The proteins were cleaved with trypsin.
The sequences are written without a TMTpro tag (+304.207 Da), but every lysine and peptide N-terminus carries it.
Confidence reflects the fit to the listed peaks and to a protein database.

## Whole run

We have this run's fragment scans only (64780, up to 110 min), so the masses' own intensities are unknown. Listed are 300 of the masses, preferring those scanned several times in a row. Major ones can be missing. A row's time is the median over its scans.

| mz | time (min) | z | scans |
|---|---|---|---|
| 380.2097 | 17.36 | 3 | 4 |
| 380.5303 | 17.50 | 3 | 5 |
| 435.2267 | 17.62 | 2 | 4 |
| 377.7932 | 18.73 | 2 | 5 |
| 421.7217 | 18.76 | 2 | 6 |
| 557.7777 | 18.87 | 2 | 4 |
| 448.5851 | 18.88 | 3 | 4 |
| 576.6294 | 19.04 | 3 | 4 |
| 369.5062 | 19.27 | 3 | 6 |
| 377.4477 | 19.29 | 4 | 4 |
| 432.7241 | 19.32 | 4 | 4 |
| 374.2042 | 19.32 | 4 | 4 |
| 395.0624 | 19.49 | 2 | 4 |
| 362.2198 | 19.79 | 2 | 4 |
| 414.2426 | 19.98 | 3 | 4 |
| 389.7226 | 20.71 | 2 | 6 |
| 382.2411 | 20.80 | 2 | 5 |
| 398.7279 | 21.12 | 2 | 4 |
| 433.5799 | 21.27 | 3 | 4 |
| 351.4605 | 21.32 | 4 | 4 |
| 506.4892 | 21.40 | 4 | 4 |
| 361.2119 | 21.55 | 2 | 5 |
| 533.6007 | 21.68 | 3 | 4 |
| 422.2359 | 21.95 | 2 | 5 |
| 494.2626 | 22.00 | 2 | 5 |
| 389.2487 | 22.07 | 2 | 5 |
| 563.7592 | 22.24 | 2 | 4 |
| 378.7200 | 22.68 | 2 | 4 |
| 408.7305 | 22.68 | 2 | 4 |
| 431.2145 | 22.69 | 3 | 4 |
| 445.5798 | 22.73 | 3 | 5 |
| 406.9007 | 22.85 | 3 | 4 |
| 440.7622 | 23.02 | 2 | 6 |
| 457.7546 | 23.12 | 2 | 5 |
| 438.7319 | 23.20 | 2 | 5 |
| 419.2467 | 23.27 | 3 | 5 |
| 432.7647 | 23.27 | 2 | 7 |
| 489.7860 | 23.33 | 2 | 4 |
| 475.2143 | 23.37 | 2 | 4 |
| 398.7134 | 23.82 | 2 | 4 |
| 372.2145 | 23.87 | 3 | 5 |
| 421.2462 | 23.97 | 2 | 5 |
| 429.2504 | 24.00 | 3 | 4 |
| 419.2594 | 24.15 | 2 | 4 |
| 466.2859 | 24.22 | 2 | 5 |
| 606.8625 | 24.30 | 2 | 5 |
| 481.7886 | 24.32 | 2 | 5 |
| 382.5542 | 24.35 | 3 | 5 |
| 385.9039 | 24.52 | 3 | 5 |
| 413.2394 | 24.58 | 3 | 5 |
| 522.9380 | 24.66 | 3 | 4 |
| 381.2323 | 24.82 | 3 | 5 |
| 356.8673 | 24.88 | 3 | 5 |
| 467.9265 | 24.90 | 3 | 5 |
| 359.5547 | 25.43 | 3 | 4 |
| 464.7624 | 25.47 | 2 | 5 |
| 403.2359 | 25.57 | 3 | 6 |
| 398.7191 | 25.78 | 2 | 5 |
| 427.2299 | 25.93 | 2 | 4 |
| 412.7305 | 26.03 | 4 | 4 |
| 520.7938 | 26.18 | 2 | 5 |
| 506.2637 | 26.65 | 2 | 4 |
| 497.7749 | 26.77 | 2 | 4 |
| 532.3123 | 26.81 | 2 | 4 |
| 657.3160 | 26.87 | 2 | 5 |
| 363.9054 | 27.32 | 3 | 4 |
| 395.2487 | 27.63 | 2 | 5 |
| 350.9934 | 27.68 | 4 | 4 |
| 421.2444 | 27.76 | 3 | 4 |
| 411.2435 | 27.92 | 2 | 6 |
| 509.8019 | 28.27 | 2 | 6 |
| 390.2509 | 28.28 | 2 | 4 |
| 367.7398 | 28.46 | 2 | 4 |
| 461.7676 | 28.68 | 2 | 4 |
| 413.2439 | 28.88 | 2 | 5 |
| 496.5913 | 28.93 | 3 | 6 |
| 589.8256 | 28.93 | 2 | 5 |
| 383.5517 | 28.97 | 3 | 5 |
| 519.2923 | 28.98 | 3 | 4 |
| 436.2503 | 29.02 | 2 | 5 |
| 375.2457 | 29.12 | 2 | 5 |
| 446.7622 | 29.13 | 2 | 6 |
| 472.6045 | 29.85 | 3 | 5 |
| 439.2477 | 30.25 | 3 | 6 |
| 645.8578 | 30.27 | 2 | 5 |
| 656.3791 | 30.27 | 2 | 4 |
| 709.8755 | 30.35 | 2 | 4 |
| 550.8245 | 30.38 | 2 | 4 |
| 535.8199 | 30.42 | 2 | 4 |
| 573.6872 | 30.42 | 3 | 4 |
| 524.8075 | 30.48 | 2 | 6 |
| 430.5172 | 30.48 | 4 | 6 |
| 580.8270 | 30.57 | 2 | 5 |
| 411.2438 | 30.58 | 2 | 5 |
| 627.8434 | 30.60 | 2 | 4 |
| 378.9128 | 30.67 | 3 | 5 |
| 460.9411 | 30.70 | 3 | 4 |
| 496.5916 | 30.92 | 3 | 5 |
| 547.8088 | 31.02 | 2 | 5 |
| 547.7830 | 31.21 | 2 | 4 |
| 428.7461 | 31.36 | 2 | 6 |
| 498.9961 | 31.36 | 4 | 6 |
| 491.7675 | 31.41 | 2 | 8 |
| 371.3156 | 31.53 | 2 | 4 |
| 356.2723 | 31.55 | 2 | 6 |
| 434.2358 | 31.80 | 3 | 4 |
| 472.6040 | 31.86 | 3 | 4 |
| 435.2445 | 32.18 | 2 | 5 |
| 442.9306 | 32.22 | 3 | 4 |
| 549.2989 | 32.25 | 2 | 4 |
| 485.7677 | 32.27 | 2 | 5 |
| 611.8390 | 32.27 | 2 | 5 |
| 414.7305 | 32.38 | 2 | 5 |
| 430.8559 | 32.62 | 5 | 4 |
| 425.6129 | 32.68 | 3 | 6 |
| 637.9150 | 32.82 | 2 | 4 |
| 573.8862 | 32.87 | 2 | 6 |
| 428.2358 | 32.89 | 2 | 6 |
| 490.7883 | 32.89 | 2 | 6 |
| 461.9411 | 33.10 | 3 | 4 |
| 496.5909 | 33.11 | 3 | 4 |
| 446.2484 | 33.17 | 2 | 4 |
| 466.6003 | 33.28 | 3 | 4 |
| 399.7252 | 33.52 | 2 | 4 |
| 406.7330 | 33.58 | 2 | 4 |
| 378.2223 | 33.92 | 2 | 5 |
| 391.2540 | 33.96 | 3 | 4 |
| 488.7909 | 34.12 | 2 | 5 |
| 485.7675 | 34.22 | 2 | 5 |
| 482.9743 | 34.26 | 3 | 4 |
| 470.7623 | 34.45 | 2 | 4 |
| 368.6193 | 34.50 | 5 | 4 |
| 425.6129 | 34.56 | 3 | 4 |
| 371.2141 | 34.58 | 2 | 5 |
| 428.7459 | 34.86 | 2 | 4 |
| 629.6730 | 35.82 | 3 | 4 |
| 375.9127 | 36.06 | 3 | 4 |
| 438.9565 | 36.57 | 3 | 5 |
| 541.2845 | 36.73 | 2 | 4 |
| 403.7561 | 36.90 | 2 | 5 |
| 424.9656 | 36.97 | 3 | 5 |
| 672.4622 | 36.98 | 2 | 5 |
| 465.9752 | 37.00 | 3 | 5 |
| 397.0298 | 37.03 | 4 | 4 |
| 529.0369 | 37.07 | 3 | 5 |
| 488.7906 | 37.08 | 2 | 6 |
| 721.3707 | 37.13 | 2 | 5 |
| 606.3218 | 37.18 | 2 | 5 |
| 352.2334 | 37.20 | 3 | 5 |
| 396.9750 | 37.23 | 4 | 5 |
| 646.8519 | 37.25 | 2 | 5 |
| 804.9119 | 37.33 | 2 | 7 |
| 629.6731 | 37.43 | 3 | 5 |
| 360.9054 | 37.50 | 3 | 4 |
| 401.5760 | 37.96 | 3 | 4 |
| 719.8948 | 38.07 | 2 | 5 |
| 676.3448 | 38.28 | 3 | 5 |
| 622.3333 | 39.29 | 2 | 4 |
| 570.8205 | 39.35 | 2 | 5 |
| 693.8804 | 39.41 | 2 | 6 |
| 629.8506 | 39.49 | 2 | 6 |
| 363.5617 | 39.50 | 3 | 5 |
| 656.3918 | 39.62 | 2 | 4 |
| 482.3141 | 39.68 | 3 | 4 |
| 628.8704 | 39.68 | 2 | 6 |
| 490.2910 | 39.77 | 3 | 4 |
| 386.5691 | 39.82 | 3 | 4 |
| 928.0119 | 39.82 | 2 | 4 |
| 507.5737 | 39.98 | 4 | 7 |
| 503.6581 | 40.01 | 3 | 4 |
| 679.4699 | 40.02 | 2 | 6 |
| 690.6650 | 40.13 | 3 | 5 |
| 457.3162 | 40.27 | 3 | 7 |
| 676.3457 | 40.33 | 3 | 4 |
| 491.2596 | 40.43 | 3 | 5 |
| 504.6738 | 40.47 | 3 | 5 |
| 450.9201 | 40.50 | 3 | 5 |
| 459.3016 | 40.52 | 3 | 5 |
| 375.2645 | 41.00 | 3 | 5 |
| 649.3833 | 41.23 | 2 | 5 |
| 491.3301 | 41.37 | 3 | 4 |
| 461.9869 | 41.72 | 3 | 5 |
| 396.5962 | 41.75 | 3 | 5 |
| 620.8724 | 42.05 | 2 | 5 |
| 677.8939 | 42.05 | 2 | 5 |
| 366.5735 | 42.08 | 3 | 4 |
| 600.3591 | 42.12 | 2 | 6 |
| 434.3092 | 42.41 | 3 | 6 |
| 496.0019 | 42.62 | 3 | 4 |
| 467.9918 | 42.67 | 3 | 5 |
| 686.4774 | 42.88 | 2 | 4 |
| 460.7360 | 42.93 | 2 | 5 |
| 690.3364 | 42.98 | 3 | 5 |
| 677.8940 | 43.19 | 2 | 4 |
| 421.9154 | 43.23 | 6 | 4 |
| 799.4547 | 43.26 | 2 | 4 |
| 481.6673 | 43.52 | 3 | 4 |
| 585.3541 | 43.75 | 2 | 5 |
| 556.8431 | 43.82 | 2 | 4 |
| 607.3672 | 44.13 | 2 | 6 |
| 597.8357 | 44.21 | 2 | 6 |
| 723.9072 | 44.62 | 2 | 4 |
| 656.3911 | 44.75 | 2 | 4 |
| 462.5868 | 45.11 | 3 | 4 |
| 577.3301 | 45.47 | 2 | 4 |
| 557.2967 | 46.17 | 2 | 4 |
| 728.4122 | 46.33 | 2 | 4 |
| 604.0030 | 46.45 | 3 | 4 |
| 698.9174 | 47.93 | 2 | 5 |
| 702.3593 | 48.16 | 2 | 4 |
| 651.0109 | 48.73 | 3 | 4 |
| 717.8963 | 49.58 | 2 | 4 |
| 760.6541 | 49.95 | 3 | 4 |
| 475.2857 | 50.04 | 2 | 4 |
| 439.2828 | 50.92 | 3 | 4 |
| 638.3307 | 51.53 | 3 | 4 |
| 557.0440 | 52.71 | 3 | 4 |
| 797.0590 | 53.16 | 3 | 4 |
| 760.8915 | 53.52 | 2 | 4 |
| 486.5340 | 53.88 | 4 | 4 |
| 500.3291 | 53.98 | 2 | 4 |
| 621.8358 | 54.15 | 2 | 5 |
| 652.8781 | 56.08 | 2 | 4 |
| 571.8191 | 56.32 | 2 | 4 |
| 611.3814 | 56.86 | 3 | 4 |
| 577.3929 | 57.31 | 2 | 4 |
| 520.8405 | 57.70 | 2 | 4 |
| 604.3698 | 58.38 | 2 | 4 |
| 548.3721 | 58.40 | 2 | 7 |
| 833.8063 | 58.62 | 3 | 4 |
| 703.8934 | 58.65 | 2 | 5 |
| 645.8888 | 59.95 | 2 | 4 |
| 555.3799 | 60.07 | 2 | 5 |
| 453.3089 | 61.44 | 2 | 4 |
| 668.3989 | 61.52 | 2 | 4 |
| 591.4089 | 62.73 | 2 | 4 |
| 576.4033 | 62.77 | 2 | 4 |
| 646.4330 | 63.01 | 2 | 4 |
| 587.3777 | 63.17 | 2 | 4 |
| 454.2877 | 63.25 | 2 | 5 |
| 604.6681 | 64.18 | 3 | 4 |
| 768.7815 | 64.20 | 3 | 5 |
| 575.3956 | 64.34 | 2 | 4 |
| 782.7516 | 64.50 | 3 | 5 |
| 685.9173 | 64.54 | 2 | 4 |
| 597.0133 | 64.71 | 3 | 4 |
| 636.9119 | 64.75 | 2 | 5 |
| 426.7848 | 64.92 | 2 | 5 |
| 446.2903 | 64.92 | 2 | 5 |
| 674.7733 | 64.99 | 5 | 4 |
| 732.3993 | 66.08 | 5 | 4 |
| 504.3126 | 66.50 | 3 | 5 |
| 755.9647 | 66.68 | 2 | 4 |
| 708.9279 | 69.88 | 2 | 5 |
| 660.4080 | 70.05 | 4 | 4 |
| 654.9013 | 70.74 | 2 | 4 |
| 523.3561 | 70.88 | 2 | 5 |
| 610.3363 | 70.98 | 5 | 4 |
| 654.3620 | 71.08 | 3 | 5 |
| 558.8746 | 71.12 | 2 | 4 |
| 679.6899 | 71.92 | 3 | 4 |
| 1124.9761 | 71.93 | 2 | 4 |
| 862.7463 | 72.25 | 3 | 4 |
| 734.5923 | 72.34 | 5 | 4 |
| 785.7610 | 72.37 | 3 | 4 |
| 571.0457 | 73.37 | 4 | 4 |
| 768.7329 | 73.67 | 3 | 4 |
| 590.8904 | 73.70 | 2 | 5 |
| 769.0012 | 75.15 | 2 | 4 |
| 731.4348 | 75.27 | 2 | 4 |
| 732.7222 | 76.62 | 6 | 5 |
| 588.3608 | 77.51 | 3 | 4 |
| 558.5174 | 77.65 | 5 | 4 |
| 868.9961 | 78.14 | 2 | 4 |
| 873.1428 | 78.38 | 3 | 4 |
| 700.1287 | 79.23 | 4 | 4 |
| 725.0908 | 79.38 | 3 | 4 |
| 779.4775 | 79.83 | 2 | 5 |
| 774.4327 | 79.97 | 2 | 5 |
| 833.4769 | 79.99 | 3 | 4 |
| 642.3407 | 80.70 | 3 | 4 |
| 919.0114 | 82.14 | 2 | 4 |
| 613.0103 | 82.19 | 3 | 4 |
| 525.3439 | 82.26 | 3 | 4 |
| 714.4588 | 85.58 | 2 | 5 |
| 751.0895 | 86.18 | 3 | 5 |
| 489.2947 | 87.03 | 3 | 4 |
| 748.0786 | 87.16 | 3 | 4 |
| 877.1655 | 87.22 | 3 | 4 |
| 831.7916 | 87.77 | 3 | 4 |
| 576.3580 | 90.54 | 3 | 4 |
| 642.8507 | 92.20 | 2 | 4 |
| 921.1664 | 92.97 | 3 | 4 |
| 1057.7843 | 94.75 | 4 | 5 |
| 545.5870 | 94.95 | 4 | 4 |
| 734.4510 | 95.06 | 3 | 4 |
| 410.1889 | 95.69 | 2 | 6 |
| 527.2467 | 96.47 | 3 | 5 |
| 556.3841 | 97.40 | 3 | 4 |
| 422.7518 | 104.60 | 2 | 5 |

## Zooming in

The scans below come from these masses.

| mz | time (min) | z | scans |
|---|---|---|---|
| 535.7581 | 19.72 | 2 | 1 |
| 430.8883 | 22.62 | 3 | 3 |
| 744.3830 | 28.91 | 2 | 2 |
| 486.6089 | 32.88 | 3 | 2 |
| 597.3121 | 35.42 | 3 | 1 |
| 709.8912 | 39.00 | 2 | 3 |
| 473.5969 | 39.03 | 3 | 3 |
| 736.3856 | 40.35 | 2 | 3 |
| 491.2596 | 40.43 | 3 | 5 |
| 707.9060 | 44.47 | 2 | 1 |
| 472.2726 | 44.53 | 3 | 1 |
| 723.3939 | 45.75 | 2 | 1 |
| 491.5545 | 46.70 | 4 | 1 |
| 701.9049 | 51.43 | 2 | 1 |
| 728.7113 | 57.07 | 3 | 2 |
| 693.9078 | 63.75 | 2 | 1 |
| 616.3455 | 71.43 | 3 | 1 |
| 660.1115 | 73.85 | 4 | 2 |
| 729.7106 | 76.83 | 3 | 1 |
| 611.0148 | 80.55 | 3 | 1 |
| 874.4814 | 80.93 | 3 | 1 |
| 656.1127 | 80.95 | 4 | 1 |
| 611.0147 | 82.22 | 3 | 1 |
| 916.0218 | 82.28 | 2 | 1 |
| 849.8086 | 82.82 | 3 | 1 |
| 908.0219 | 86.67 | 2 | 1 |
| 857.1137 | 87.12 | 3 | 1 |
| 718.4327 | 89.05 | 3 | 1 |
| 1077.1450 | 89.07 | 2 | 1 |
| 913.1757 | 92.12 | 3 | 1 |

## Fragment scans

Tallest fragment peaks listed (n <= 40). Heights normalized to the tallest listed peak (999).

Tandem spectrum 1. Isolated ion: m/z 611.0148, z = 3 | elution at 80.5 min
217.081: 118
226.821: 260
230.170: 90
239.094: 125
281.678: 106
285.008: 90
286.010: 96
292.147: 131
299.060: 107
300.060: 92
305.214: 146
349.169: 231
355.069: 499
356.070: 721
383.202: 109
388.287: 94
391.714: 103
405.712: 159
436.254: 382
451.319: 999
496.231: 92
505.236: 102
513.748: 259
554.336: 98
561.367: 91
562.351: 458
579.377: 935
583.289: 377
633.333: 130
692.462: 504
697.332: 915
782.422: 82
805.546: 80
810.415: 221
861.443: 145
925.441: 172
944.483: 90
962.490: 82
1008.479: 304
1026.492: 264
Candidate peptides:
- MM(+15.99)NLDTLLQK 0.98
Annotation: 451.319 = y1 | 579.377 = y2 | 692.462 = y3 | 805.546 = y4 | 436.254 = b1 | 583.289 = b2 | 697.332 = b3 | 810.415 = b4 | 925.441 = b5 | 1026.492 = b6 | 561.367 = y2-H2O | 562.351 = y2-NH3 | 281.678 = y2-NH3(2+) | 633.333 = b3-CH4SO | 861.443 = b5-CH4SO | 962.490 = b6-CH4SO | 1008.479 = b6-H2O | 782.422 = a4 | 217.081 = internal-DT | 305.214 = whole tag

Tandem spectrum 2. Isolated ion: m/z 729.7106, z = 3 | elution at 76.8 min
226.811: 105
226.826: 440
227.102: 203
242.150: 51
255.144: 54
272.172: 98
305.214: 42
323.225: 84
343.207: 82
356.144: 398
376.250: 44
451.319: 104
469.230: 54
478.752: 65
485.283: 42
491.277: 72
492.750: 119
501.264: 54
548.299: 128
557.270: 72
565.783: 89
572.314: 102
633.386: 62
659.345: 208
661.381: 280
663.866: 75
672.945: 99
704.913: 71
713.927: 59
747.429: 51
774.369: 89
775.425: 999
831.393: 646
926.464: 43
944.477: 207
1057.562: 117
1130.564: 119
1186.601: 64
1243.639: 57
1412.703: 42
Candidate peptides: no reliable match

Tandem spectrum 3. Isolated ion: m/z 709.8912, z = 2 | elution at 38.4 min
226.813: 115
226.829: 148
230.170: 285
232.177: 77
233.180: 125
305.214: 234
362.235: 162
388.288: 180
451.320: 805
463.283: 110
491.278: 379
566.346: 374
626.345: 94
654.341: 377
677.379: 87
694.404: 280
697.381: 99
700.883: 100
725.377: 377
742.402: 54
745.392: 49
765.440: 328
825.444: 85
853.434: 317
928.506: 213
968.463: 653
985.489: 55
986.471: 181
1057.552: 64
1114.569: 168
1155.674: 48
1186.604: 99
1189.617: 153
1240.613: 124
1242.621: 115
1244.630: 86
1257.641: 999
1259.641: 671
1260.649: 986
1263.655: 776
Candidate peptides:
- GEYAQDK 0.99
Annotation: 451.320 = y1 | 566.346 = y2 | 694.404 = y3 | 765.440 = y4 | 928.506 = y5 | 1057.552 = y6 | 362.235 = b1 | 491.278 = b2 | 654.341 = b3 | 725.377 = b4 | 853.434 = b5 | 968.463 = b6 | 677.379 = y3-NH3 | 463.283 = a2 | 626.345 = a3 | 697.381 = a4 | 825.444 = a5 | 700.883 = precursor-H2O(2+) | 305.214 = whole tag

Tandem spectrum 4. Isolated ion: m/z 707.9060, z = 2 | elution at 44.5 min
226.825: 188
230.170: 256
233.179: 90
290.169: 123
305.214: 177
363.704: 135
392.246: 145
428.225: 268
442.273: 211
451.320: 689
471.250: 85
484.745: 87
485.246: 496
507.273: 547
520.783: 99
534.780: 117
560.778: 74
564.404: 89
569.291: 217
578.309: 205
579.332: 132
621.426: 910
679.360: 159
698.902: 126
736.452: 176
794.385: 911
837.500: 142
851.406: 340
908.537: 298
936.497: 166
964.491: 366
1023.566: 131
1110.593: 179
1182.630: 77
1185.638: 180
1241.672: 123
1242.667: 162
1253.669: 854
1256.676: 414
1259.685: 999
Candidate peptides:
- SDATDGIK 0.99
Annotation: 451.320 = y1 | 564.404 = y2 | 621.426 = y3 | 736.452 = y4 | 837.500 = y5 | 908.537 = y6 | 1023.566 = y7 | 392.246 = b1 | 507.273 = b2 | 578.309 = b3 | 679.360 = b4 | 794.385 = b5 | 851.406 = b6 | 964.491 = b7 | 936.497 = a7 | 698.902 = precursor-H2O(2+) | 305.214 = whole tag

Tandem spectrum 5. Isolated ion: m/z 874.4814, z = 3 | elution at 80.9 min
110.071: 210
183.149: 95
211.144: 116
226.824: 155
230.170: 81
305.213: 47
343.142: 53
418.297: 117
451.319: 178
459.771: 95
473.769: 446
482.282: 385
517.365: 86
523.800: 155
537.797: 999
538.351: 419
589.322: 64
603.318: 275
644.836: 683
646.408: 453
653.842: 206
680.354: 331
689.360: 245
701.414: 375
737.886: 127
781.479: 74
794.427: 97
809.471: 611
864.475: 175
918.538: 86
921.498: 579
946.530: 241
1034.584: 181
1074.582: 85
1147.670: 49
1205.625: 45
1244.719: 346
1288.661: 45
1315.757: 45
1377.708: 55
Candidate peptides:
- LVEYHQMTAPLIGYYSK 0.99
Annotation: 451.319 = y1 | 538.351 = y2 | 701.414 = y3 | 864.475 = y4 | 921.498 = y5 | 1034.584 = y6 | 1147.670 = y7 | 1244.719 = y8 | 1315.757 = y9 | 418.297 = b1 | 517.365 = b2 | 646.408 = b3 | 809.471 = b4 | 946.530 = b5 | 473.769 = b5(2+) | 1074.582 = b6 | 537.797 = b6(2+) | 1205.625 = b7 | 603.318 = b7(2+) | 653.842 = b8(2+) | 1377.708 = b9 | 689.360 = b9(2+) | 737.886 = b10(2+) | 794.427 = b11(2+) | 1288.661 = b8-H2O | 644.836 = b8-H2O(2+) | 680.354 = b9-H2O(2+) | 781.479 = a4 | 918.538 = a5 | 183.149 = internal-PL-CO | 211.144 = internal-PL | 110.071 = imm(H) | 305.213 = whole tag

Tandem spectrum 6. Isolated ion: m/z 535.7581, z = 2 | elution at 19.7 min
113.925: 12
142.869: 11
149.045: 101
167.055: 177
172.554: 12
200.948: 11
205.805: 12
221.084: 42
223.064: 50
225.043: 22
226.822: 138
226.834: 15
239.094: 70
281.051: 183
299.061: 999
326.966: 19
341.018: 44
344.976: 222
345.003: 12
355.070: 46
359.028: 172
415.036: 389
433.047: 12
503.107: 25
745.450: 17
Candidate peptides: no peptide assigned

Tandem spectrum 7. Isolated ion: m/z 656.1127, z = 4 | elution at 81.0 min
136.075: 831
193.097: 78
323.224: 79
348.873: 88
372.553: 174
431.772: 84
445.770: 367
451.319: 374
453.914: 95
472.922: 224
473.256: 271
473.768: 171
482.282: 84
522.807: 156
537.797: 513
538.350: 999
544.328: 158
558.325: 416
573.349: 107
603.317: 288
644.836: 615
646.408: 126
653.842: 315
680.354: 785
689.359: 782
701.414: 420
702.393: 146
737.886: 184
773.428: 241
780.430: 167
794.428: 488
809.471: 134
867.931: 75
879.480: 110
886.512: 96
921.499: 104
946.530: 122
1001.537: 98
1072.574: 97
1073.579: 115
Same neutral mass as scan 5, at another charge and at about the same time. Shared peaks include that scan's b8(2+), b9(2+), b10(2+), b11(2+), y1, y2, y3 and y5.
Candidate peptides:
- LVEYHQMTAPLIGYYSK 0.99
Annotation: 451.319 = y1 | 538.350 = y2 | 701.414 = y3 | 921.499 = y5 | 646.408 = b3 | 809.471 = b4 | 946.530 = b5 | 473.768 = b5(2+) | 537.797 = b6(2+) | 603.317 = b7(2+) | 653.842 = b8(2+) | 689.359 = b9(2+) | 737.886 = b10(2+) | 794.428 = b11(2+) | 879.480 = b13(2+) | 644.836 = b8-H2O(2+) | 680.354 = b9-H2O(2+) | 136.075 = imm(Y)

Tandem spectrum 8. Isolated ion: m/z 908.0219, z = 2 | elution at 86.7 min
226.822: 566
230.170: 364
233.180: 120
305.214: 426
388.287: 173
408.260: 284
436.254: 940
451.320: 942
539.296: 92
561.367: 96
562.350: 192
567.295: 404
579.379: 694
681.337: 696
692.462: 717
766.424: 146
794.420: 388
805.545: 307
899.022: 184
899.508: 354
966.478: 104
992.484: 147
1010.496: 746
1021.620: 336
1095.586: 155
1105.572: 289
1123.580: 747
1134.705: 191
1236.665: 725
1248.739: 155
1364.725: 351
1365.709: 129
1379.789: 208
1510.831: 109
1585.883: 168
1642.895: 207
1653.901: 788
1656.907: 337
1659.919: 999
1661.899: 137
Compared with scan 1, this peptide measures about 15.99 Da lighter. Recurring here: scan 1's b1, y1, y2, y3 and y4. Moved by the same mass: scan 1's b2 to 567.295, b3 to 681.337, b4 to 794.420, b6 to 1010.496.
Candidate peptides:
- MMNLDTLLQK 0.99
Annotation: 451.320 = y1 | 579.379 = y2 | 692.462 = y3 | 805.545 = y4 | 1021.620 = y6 | 1134.705 = y7 | 1248.739 = y8 | 1379.789 = y9 | 436.254 = b1 | 567.295 = b2 | 681.337 = b3 | 794.420 = b4 | 1010.496 = b6 | 1123.580 = b7 | 1236.665 = b8 | 1364.725 = b9 | 561.367 = y2-H2O | 562.350 = y2-NH3 | 992.484 = b6-H2O | 1105.572 = b7-H2O | 408.260 = a1 | 539.296 = a2 | 766.424 = a4 | 1095.586 = a7 | 899.022 = precursor-H2O(2+) | 899.508 = precursor-NH3(2+) | 305.214 = whole tag

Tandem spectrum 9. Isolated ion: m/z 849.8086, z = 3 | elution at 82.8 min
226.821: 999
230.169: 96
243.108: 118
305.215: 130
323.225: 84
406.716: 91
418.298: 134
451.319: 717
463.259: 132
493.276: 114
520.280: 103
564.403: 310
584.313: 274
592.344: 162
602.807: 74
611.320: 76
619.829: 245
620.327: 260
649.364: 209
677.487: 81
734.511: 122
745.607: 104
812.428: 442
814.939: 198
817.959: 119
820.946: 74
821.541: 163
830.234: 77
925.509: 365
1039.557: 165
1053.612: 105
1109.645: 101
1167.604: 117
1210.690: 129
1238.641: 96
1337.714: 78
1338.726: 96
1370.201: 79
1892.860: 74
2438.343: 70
Candidate peptides:
- GMVGYLNQAVTGGSSSGLIK 0.99
Annotation: 451.319 = y1 | 564.403 = y2 | 677.487 = y3 | 734.511 = y4 | 821.541 = y5 | 1109.645 = y9 | 1210.690 = y10 | 493.276 = b2 | 592.344 = b3 | 649.364 = b4 | 812.428 = b5 | 925.509 = b6 | 1039.557 = b7 | 1167.604 = b8 | 1238.641 = b9 | 1337.714 = b10 | 243.108 = internal-NQ | 305.215 = whole tag | 1338.726 = b10+i

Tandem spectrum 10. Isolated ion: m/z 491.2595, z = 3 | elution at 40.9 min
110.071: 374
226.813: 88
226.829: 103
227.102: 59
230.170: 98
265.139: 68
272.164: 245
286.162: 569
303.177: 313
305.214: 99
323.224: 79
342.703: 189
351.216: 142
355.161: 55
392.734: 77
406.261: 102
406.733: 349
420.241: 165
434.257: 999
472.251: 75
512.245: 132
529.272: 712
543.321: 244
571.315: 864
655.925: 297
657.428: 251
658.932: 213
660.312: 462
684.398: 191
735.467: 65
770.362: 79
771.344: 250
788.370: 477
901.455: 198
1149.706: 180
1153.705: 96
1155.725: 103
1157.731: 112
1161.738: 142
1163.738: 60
Candidate peptides:
- EHLQMPEQR 0.99
Annotation: 303.177 = y2 | 529.272 = y4 | 265.139 = y4(2+) | 660.312 = y5 | 788.370 = y6 | 901.455 = y7 | 434.257 = b1 | 571.315 = b2 | 286.162 = b2(2+) | 684.398 = b3 | 342.703 = b3(2+) | 406.733 = b4(2+) | 472.251 = b5(2+) | 512.245 = y4-NH3 | 770.362 = y6-H2O | 771.344 = y6-NH3 | 406.261 = a1 | 543.321 = a2 | 227.102 = internal-PE | 355.161 = internal-PEQ | 110.071 = imm(H) | 305.214 = whole tag

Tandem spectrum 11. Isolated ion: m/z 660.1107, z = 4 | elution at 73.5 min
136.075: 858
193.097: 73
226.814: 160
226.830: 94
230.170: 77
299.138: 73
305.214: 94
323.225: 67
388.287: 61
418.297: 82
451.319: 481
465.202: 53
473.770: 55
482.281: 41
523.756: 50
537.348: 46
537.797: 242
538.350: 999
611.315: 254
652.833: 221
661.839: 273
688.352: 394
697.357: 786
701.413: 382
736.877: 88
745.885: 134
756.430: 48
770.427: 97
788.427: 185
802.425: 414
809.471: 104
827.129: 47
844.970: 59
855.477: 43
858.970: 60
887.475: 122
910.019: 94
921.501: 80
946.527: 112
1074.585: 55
Compared with scan 5, this peptide measures about 15.99 Da heavier. Recurring here: scan 5's b5, b5(2+), b6, b6(2+), y1, y2, y3 and y5. Moved by the same mass, divided by the ion's charge: scan 5's b7(2+) to 611.315, b8(2+) to 661.839, b9(2+) to 697.357, b10(2+) to 745.885, b11(2+) to 802.425.
Candidate peptides:
- LVEYHQM(+15.99)TAPLIGYYSK 0.99
Annotation: 451.319 = y1 | 538.350 = y2 | 701.413 = y3 | 921.501 = y5 | 418.297 = b1 | 809.471 = b4 | 946.527 = b5 | 473.770 = b5(2+) | 1074.585 = b6 | 537.797 = b6(2+) | 611.315 = b7(2+) | 661.839 = b8(2+) | 697.357 = b9(2+) | 745.885 = b10(2+) | 802.425 = b11(2+) | 858.970 = b12(2+) | 887.475 = b13(2+) | 652.833 = b8-H2O(2+) | 688.352 = b9-H2O(2+) | 736.877 = b10-H2O(2+) | 136.075 = imm(Y) | 305.214 = whole tag

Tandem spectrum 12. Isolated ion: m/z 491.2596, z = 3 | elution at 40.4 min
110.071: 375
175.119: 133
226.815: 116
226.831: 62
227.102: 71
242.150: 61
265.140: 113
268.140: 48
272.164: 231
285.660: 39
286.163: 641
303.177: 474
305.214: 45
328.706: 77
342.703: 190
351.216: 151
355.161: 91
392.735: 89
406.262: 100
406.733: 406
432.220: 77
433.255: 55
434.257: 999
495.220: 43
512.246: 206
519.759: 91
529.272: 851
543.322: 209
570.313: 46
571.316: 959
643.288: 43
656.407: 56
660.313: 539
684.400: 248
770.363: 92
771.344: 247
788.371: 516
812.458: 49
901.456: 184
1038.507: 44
Same precursor as scan 10 and at about the same time. Recurring here: that scan's b3(2+), b4(2+), y2, y4, y4(2+), y5, y6 and y7.
Candidate peptides:
- EHLQMPEQR 0.99
Annotation: 175.119 = y1 | 303.177 = y2 | 432.220 = y3 | 529.272 = y4 | 265.140 = y4(2+) | 660.313 = y5 | 788.371 = y6 | 901.456 = y7 | 1038.507 = y8 | 519.759 = y8(2+) | 434.257 = b1 | 571.316 = b2 | 286.163 = b2(2+) | 684.400 = b3 | 342.703 = b3(2+) | 812.458 = b4 | 406.733 = b4(2+) | 512.246 = y4-NH3 | 643.288 = y5-NH3 | 770.363 = y6-H2O | 771.344 = y6-NH3 | 406.262 = a1 | 543.322 = a2 | 656.407 = a3 | 227.102 = internal-PE | 242.150 = internal-LQ | 355.161 = internal-PEQ | 110.071 = imm(H) | 305.214 = whole tag

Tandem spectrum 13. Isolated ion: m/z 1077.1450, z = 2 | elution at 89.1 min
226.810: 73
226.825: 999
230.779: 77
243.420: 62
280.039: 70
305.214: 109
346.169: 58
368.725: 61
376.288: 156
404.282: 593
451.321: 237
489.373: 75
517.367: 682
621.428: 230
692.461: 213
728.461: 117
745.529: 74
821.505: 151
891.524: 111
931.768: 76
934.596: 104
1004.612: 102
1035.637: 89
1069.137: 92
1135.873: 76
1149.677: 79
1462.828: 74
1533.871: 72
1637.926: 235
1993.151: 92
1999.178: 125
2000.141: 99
Candidate peptides:
- VLPNYLNTLEAGLK 0.99
Annotation: 451.321 = y1 | 621.428 = y3 | 692.461 = y4 | 821.505 = y5 | 934.596 = y6 | 1035.637 = y7 | 1149.677 = y8 | 404.282 = b1 | 517.367 = b2 | 728.461 = b4 | 891.524 = b5 | 1004.612 = b6 | 376.288 = a1 | 489.373 = a2 | 305.214 = whole tag

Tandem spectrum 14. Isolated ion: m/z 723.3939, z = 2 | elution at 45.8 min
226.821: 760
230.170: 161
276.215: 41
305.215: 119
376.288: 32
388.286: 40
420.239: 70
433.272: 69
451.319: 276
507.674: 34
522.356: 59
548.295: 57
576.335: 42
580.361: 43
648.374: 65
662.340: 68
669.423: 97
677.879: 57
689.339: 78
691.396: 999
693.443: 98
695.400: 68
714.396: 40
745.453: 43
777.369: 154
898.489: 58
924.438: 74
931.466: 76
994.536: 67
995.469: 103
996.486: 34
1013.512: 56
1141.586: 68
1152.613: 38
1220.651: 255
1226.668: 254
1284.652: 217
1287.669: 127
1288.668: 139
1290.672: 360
Candidate peptides:
- QDNDFAK 0.99
Annotation: 451.319 = y1 | 522.356 = y2 | 669.423 = y3 | 898.489 = y5 | 1013.512 = y6 | 433.272 = b1 | 548.295 = b2 | 662.340 = b3 | 777.369 = b4 | 924.438 = b5 | 995.469 = b6 | 996.486 = y6-NH3 | 714.396 = precursor-H2O(2+) | 305.215 = whole tag

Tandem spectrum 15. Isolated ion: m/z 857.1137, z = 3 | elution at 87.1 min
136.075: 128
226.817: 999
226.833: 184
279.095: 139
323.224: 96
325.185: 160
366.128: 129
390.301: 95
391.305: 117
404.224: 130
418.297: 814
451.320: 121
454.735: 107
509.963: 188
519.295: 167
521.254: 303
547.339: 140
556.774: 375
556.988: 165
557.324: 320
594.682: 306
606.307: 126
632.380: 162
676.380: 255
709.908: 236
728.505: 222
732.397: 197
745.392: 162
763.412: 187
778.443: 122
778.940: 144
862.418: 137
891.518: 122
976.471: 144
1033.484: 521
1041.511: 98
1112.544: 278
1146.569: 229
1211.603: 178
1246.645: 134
Candidate peptides:
- EIESYDAVLVLGEDVTQTGAR 0.98
Annotation: 404.224 = y4 | 732.397 = y7 | 976.471 = y9 | 1033.484 = y10 | 1146.569 = y11 | 547.339 = b2 | 676.380 = b3 | 763.412 = b4 | 1041.511 = b6 | 1112.544 = b7 | 1211.603 = b8 | 366.128 = internal-SYD | 136.075 = imm(Y)

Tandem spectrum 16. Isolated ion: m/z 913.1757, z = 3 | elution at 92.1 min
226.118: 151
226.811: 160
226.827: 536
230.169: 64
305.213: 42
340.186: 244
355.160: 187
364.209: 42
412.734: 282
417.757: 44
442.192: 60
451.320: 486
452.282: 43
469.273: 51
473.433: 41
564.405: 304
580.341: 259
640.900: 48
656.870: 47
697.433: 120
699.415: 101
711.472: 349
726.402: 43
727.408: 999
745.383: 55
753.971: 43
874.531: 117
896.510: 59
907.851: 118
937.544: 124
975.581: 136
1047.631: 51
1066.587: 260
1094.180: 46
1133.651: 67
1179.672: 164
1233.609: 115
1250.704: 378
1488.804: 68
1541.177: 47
Candidate peptides:
- FGAFPIELAPQESATYFIK 0.99
Annotation: 451.320 = y1 | 564.405 = y2 | 711.472 = y3 | 874.531 = y4 | 975.581 = y5 | 1133.651 = y7 | 452.282 = b1 | 580.341 = b3 | 727.408 = b4 | 937.544 = b6 | 1066.587 = b7 | 1179.672 = b8 | 1250.704 = b9 | 699.415 = a4 | 226.118 = internal-PQ | 340.186 = internal-PIE | 355.160 = internal-PQE | 442.192 = internal-PQES | 305.213 = whole tag

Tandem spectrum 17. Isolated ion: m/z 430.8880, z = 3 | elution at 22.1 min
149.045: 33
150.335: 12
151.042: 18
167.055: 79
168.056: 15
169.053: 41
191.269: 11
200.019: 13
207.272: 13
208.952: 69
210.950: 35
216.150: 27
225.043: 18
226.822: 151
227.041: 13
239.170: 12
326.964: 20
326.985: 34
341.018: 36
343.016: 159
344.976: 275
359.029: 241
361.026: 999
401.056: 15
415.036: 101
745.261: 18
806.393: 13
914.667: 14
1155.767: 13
Candidate peptides: not identified

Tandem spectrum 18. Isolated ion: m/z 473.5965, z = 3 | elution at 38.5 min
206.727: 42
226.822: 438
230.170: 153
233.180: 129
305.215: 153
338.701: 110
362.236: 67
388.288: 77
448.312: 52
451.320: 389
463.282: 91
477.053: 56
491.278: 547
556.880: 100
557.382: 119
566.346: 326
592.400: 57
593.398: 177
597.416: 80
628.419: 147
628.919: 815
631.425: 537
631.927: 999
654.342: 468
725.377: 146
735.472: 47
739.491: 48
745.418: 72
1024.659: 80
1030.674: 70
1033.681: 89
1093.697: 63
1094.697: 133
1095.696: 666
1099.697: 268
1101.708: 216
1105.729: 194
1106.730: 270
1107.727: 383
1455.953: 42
Same neutral mass as scan 3, in a different charge state and at about the same time. The peaks in common include scan 3's b1, b2, b3, b4, y1 and y2.
Candidate peptides:
- GEYAQDK 0.99
Annotation: 451.320 = y1 | 566.346 = y2 | 362.236 = b1 | 491.278 = b2 | 654.342 = b3 | 725.377 = b4 | 338.701 = y3-H2O(2+) | 463.282 = a2 | 305.215 = whole tag

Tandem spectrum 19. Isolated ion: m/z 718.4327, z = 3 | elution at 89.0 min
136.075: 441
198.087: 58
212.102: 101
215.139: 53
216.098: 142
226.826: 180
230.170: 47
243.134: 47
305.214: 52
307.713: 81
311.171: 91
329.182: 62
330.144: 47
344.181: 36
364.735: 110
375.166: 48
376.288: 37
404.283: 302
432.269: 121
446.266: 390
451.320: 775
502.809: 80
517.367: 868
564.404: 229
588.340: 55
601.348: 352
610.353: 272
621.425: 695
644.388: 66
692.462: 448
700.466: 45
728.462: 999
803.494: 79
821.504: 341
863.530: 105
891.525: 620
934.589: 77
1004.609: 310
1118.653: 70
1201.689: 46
Same neutral mass as scan 13, at another charge and at about the same time. Shared peaks include scan 13's b4, b5, b6, y1, y3, y4, y5 and y6.
Candidate peptides:
- VLPNYLNTLEAGLK 0.99
Annotation: 451.320 = y1 | 564.404 = y2 | 621.425 = y3 | 692.462 = y4 | 821.504 = y5 | 934.589 = y6 | 404.283 = b1 | 517.367 = b2 | 728.462 = b4 | 891.525 = b5 | 1004.609 = b6 | 1118.653 = b7 | 803.494 = y5-H2O | 1201.689 = b8-H2O | 376.288 = a1 | 700.466 = a4 | 863.530 = a5 | 198.087 = internal-NT-H2O | 212.102 = internal-PN | 215.139 = internal-TL | 216.098 = internal-NT | 243.134 = internal-LE | 311.171 = internal-LNT-H2O | 329.182 = internal-LNT | 344.181 = internal-TLE | 375.166 = internal-PNY | 136.075 = imm(Y) | 305.214 = whole tag

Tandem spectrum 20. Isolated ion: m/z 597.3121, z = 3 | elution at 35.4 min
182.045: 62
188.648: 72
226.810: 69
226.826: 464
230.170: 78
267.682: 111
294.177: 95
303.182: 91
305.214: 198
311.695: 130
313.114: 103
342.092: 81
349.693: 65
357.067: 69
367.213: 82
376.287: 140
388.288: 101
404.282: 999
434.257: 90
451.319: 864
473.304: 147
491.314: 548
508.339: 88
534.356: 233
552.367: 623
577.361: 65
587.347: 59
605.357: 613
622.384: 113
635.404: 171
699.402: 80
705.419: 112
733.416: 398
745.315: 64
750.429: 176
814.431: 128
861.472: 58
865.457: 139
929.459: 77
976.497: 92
Candidate peptides:
- VSNQQDDM(+15.99)TK 0.99
Annotation: 451.319 = y1 | 552.367 = y2 | 699.402 = y3 | 814.431 = y4 | 929.459 = y5 | 404.282 = b1 | 491.314 = b2 | 605.357 = b3 | 733.416 = b4 | 861.472 = b5 | 976.497 = b6 | 534.356 = y2-H2O | 267.682 = y2-H2O(2+) | 635.404 = y3-CH4SO | 750.429 = y4-CH4SO | 865.457 = y5-CH4SO | 473.304 = b2-H2O | 587.347 = b3-H2O | 376.287 = a1 | 577.361 = a3 | 705.419 = a4 | 305.214 = whole tag

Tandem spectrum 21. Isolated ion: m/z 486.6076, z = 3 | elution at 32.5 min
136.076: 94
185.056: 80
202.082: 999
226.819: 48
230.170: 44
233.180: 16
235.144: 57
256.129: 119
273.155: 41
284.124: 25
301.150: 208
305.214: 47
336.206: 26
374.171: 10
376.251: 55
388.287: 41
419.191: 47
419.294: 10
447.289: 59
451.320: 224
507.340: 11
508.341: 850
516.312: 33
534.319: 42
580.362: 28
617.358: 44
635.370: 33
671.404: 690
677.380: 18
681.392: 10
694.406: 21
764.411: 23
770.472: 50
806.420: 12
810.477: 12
Candidate peptides:
- AASTENEK 0.90
Annotation: 451.320 = y1 | 580.362 = y2 | 694.406 = y3 | 376.251 = b1 | 447.289 = b2 | 534.319 = b3 | 635.370 = b4 | 764.411 = b5 | 677.380 = y3-NH3 | 806.420 = y4-NH3 | 516.312 = b3-H2O | 617.358 = b4-H2O | 419.294 = a2 | 305.214 = whole tag

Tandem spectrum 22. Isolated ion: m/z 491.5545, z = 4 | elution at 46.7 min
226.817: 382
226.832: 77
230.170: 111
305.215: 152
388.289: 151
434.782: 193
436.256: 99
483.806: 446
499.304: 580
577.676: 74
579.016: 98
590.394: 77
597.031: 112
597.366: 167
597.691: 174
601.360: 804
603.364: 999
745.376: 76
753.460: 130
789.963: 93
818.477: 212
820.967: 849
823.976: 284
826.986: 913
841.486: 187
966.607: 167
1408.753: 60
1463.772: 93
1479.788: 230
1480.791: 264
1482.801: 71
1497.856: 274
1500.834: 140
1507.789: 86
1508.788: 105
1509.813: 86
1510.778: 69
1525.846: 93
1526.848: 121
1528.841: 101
Candidate peptides:
- MKEPVYKR 0.98
Annotation: 966.607 = y5 | 483.806 = y5(2+) | 436.256 = b1 | 434.782 = b2(2+) | 499.304 = b3(2+) | 597.366 = b5(2+) | 597.031 = b7(3+) | 590.394 = y2-NH3 | 753.460 = y3-NH3 | 305.215 = whole tag

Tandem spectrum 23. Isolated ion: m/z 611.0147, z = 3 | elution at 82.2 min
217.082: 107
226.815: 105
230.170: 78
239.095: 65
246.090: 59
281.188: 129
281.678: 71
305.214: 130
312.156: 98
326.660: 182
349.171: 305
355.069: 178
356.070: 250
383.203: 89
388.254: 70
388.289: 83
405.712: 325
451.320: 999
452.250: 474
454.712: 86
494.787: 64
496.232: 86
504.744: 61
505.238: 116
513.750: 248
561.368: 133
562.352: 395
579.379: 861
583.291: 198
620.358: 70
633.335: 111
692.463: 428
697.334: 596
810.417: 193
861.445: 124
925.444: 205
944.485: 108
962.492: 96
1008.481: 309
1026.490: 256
Same precursor as scan 1, but 2 min later. A modification may sit on another residue here, which would move the fragments between the two sites. Recurring here: scan 1's b2, b3, b4, b5, b6, y1, y2 and y3.
Candidate peptides:
- M(+15.99)MNLDTLLQK 0.95
Annotation: 451.320 = y1 | 579.379 = y2 | 692.463 = y3 | 452.250 = b1 | 583.291 = b2 | 697.334 = b3 | 810.417 = b4 | 925.444 = b5 | 1026.490 = b6 | 561.368 = y2-H2O | 562.352 = y2-NH3 | 281.678 = y2-NH3(2+) | 633.335 = b3-CH4SO | 861.445 = b5-CH4SO | 962.492 = b6-CH4SO | 1008.481 = b6-H2O | 217.082 = internal-DT | 246.090 = internal-MN | 305.214 = whole tag

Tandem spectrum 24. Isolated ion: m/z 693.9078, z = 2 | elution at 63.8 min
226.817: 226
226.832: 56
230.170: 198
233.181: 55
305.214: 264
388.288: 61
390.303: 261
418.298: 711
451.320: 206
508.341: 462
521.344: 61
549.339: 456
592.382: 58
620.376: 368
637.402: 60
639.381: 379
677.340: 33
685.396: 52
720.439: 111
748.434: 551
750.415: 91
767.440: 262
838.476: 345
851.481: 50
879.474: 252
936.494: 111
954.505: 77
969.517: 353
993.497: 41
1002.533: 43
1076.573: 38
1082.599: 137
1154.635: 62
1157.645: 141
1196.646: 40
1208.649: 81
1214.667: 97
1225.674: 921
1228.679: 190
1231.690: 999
Candidate peptides:
- LMAQMGK 0.99
Annotation: 451.320 = y1 | 508.341 = y2 | 639.381 = y3 | 767.440 = y4 | 838.476 = y5 | 969.517 = y6 | 418.298 = b1 | 549.339 = b2 | 620.376 = b3 | 748.434 = b4 | 879.474 = b5 | 936.494 = b6 | 750.415 = y4-NH3 | 390.303 = a1 | 521.344 = a2 | 592.382 = a3 | 720.439 = a4 | 851.481 = a5 | 685.396 = precursor-NH3(2+) | 305.214 = whole tag

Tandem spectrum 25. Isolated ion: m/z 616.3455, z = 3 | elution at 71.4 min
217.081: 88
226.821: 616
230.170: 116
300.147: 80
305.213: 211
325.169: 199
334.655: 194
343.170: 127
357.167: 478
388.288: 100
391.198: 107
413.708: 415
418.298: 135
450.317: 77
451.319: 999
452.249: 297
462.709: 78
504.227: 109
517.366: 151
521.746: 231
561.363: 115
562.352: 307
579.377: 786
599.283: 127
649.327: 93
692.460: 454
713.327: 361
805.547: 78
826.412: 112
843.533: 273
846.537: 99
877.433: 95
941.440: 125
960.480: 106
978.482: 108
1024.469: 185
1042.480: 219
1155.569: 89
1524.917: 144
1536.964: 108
Against scan 1, this peptide measures about 15.99 Da heavier. Recurring here: that scan's y1, y2, y3 and y4. Moved by the same mass: that scan's b1 to 452.249, b2 to 599.283, b3 to 713.327, b4 to 826.412, b5 to 941.440.
Candidate peptides:
- M(+15.99)M(+15.99)NLDTLLQK 0.99
Annotation: 451.319 = y1 | 579.377 = y2 | 692.460 = y3 | 805.547 = y4 | 452.249 = b1 | 599.283 = b2 | 713.327 = b3 | 826.412 = b4 | 941.440 = b5 | 1042.480 = b6 | 1155.569 = b7 | 561.363 = y2-H2O | 562.352 = y2-NH3 | 649.327 = b3-CH4SO | 978.482 = b6-CH4SO | 1024.469 = b6-H2O | 217.081 = internal-DT | 305.213 = whole tag

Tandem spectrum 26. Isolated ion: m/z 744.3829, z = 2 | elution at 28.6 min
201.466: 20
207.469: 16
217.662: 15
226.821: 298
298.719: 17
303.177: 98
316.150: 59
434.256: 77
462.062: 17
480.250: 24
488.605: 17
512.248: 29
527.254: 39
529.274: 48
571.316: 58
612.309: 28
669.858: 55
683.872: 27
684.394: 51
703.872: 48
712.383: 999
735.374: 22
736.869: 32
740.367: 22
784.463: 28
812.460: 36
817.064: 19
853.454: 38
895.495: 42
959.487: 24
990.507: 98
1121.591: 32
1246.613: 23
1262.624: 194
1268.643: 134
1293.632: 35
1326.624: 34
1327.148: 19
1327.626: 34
Compared with scan 12, this peptide measures about 15.99 Da heavier. Shared peaks include scan 12's b1, b2, b3, b4, y2 and y4.
Candidate peptides:
- EHLQM(+15.99)PEQR 0.99
Annotation: 303.177 = y2 | 529.274 = y4 | 434.256 = b1 | 571.316 = b2 | 684.394 = b3 | 812.460 = b4 | 959.487 = b5 | 480.250 = b5(2+) | 512.248 = y4-NH3 | 612.309 = y5-CH4SO | 740.367 = y6-CH4SO | 853.454 = y7-CH4SO | 990.507 = y8-CH4SO | 895.495 = b5-CH4SO | 1121.591 = b7-CH4SO | 784.463 = a4 | 712.383 = precursor-CH4SO(2+) | 735.374 = precursor-H2O(2+)

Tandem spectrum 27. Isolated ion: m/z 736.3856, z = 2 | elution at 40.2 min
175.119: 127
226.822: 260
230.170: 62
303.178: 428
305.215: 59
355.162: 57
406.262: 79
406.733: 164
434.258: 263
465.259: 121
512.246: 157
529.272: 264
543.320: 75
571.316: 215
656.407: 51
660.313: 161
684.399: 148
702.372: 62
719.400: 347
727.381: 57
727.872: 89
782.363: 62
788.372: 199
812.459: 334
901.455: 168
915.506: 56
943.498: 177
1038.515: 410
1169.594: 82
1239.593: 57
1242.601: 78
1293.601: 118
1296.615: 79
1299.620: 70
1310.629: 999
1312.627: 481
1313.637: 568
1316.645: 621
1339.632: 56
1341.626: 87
The same neutral mass as scan 10, in a different charge state. Shared peaks include that scan's b2, b3, b4(2+), y2, y4, y5, y6 and y7.
Candidate peptides:
- EHLQMPEQR 0.99
Annotation: 175.119 = y1 | 303.178 = y2 | 529.272 = y4 | 660.313 = y5 | 788.372 = y6 | 901.455 = y7 | 1038.515 = y8 | 434.258 = b1 | 571.316 = b2 | 684.399 = b3 | 812.459 = b4 | 406.733 = b4(2+) | 943.498 = b5 | 1169.594 = b7 | 512.246 = y4-NH3 | 406.262 = a1 | 543.320 = a2 | 656.407 = a3 | 915.506 = a5 | 727.381 = precursor-H2O(2+) | 727.872 = precursor-NH3(2+) | 355.162 = internal-PEQ | 305.215 = whole tag

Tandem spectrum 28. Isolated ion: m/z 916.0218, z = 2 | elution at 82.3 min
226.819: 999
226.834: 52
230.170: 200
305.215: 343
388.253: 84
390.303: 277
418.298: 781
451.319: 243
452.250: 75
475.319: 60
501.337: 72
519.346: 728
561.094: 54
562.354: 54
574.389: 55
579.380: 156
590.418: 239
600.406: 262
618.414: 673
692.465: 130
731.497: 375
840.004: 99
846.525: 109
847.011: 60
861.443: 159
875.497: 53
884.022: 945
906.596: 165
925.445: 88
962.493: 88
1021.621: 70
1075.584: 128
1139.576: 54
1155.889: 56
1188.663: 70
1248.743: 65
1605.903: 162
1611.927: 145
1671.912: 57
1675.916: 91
Same neutral mass as scan 1, in a different charge state, but 2 min later. A modification may sit on another residue here, which would move the fragments between the two sites. Recurring here: that scan's b5, y1, y2 and y3.
Candidate peptides:
- M(+15.99)MNLDTLLQK 0.90
Annotation: 451.319 = y1 | 579.380 = y2 | 692.465 = y3 | 906.596 = y5 | 1021.621 = y6 | 1248.743 = y8 | 452.250 = b1 | 925.445 = b5 | 1139.576 = b7 | 562.354 = y2-NH3 | 861.443 = b5-CH4SO | 962.493 = b6-CH4SO | 1075.584 = b7-CH4SO | 1188.663 = b8-CH4SO | 884.022 = precursor-CH4SO(2+) | 305.215 = whole tag

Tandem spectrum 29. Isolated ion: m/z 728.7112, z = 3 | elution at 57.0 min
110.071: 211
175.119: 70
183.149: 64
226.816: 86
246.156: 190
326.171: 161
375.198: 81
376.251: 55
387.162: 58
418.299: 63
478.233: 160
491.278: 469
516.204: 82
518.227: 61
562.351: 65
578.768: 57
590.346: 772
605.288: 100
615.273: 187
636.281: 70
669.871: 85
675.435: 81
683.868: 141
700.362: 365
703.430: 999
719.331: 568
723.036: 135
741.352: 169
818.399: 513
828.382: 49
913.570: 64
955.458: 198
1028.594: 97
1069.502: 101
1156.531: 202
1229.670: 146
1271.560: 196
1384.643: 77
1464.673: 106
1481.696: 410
Candidate peptides:
- ADVLPLDSNHVNTEEAR 0.99
Annotation: 175.119 = y1 | 246.156 = y2 | 375.198 = y3 | 605.288 = y5 | 719.331 = y6 | 818.399 = y7 | 955.458 = y8 | 478.233 = y8(2+) | 1069.502 = y9 | 1156.531 = y10 | 578.768 = y10(2+) | 1271.560 = y11 | 636.281 = y11(2+) | 1384.643 = y12 | 1481.696 = y13 | 741.352 = y13(2+) | 376.251 = b1 | 491.278 = b2 | 590.346 = b3 | 703.430 = b4 | 913.570 = b6 | 1028.594 = b7 | 1229.670 = b9 | 683.868 = b10(2+) | 1464.673 = y13-NH3 | 562.351 = a3 | 675.435 = a4 | 723.036 = precursor-NH3(3+) | 326.171 = internal-PLD | 110.071 = imm(H)

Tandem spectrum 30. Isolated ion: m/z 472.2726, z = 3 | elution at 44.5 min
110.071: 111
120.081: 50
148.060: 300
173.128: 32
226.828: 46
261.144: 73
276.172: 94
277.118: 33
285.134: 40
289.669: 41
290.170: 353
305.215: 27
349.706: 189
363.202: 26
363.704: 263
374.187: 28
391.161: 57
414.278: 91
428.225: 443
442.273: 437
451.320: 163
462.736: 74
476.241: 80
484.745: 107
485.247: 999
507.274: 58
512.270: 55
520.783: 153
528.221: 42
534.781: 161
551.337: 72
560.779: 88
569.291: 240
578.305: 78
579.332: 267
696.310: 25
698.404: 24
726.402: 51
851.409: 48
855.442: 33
Same neutral mass as scan 4, at another charge and at about the same time. Recurring here: that scan's b2, b3, b6 and y1.
Candidate peptides:
- SDATDGIK 0.90
Annotation: 451.320 = y1 | 507.274 = b2 | 578.305 = b3 | 851.409 = b6 | 305.215 = whole tag

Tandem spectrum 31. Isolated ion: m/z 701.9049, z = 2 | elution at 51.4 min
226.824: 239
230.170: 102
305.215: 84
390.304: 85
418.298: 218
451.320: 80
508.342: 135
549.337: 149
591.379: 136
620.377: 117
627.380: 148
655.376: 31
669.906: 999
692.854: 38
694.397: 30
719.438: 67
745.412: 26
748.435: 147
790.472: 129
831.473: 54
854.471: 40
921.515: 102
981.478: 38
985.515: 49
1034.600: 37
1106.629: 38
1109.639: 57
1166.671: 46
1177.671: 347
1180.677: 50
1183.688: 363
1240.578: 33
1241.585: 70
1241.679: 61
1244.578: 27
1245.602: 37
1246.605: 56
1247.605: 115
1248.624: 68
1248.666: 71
Compared with scan 24, this peptide measures about 15.99 Da heavier. Recurring here: that scan's b1, b2, b3, b4, y1 and y2. Moved by the same mass: that scan's y3 to 655.376, y5 to 854.471, y6 to 985.515.
Candidate peptides:
- LMAQM(+15.99)GK 0.99
Annotation: 451.320 = y1 | 508.342 = y2 | 655.376 = y3 | 854.471 = y5 | 985.515 = y6 | 418.298 = b1 | 549.337 = b2 | 620.377 = b3 | 748.435 = b4 | 591.379 = y3-CH4SO | 719.438 = y4-CH4SO | 790.472 = y5-CH4SO | 921.515 = y6-CH4SO | 831.473 = b5-CH4SO | 390.304 = a1 | 669.906 = precursor-CH4SO(2+) | 305.215 = whole tag

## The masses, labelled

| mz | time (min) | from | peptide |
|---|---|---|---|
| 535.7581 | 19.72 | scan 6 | no label |
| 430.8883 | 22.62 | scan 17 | no label |
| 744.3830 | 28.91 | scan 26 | EHLQM(+15.99)PEQR |
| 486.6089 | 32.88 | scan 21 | AASTENEK |
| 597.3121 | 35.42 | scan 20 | VSNQQDDM(+15.99)TK |
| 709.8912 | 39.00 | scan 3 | GEYAQDK |
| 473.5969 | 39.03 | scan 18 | GEYAQDK |
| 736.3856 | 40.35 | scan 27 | EHLQMPEQR |
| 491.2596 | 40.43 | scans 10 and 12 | EHLQMPEQR |
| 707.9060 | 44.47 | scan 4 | SDATDGIK |
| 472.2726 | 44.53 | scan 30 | SDATDGIK |
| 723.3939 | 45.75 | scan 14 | QDNDFAK |
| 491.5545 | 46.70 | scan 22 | MKEPVYKR |
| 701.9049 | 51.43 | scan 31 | LMAQM(+15.99)GK |
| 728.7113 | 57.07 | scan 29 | ADVLPLDSNHVNTEEAR |
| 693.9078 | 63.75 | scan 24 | LMAQMGK |
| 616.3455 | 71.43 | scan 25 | M(+15.99)M(+15.99)NLDTLLQK |
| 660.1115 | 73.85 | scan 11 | LVEYHQM(+15.99)TAPLIGYYSK |
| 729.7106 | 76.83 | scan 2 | no label |
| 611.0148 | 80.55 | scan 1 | MM(+15.99)NLDTLLQK |
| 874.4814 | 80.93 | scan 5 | LVEYHQMTAPLIGYYSK |
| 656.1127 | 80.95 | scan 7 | LVEYHQMTAPLIGYYSK |
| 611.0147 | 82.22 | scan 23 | M(+15.99)MNLDTLLQK |
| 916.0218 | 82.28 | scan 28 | M(+15.99)MNLDTLLQK |
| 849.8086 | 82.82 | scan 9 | GMVGYLNQAVTGGSSSGLIK |
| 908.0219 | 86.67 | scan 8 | MMNLDTLLQK |
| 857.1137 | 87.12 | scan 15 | EIESYDAVLVLGEDVTQTGAR |
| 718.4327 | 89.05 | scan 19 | VLPNYLNTLEAGLK |
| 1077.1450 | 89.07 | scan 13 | VLPNYLNTLEAGLK |
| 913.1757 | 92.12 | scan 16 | FGAFPIELAPQESATYFIK |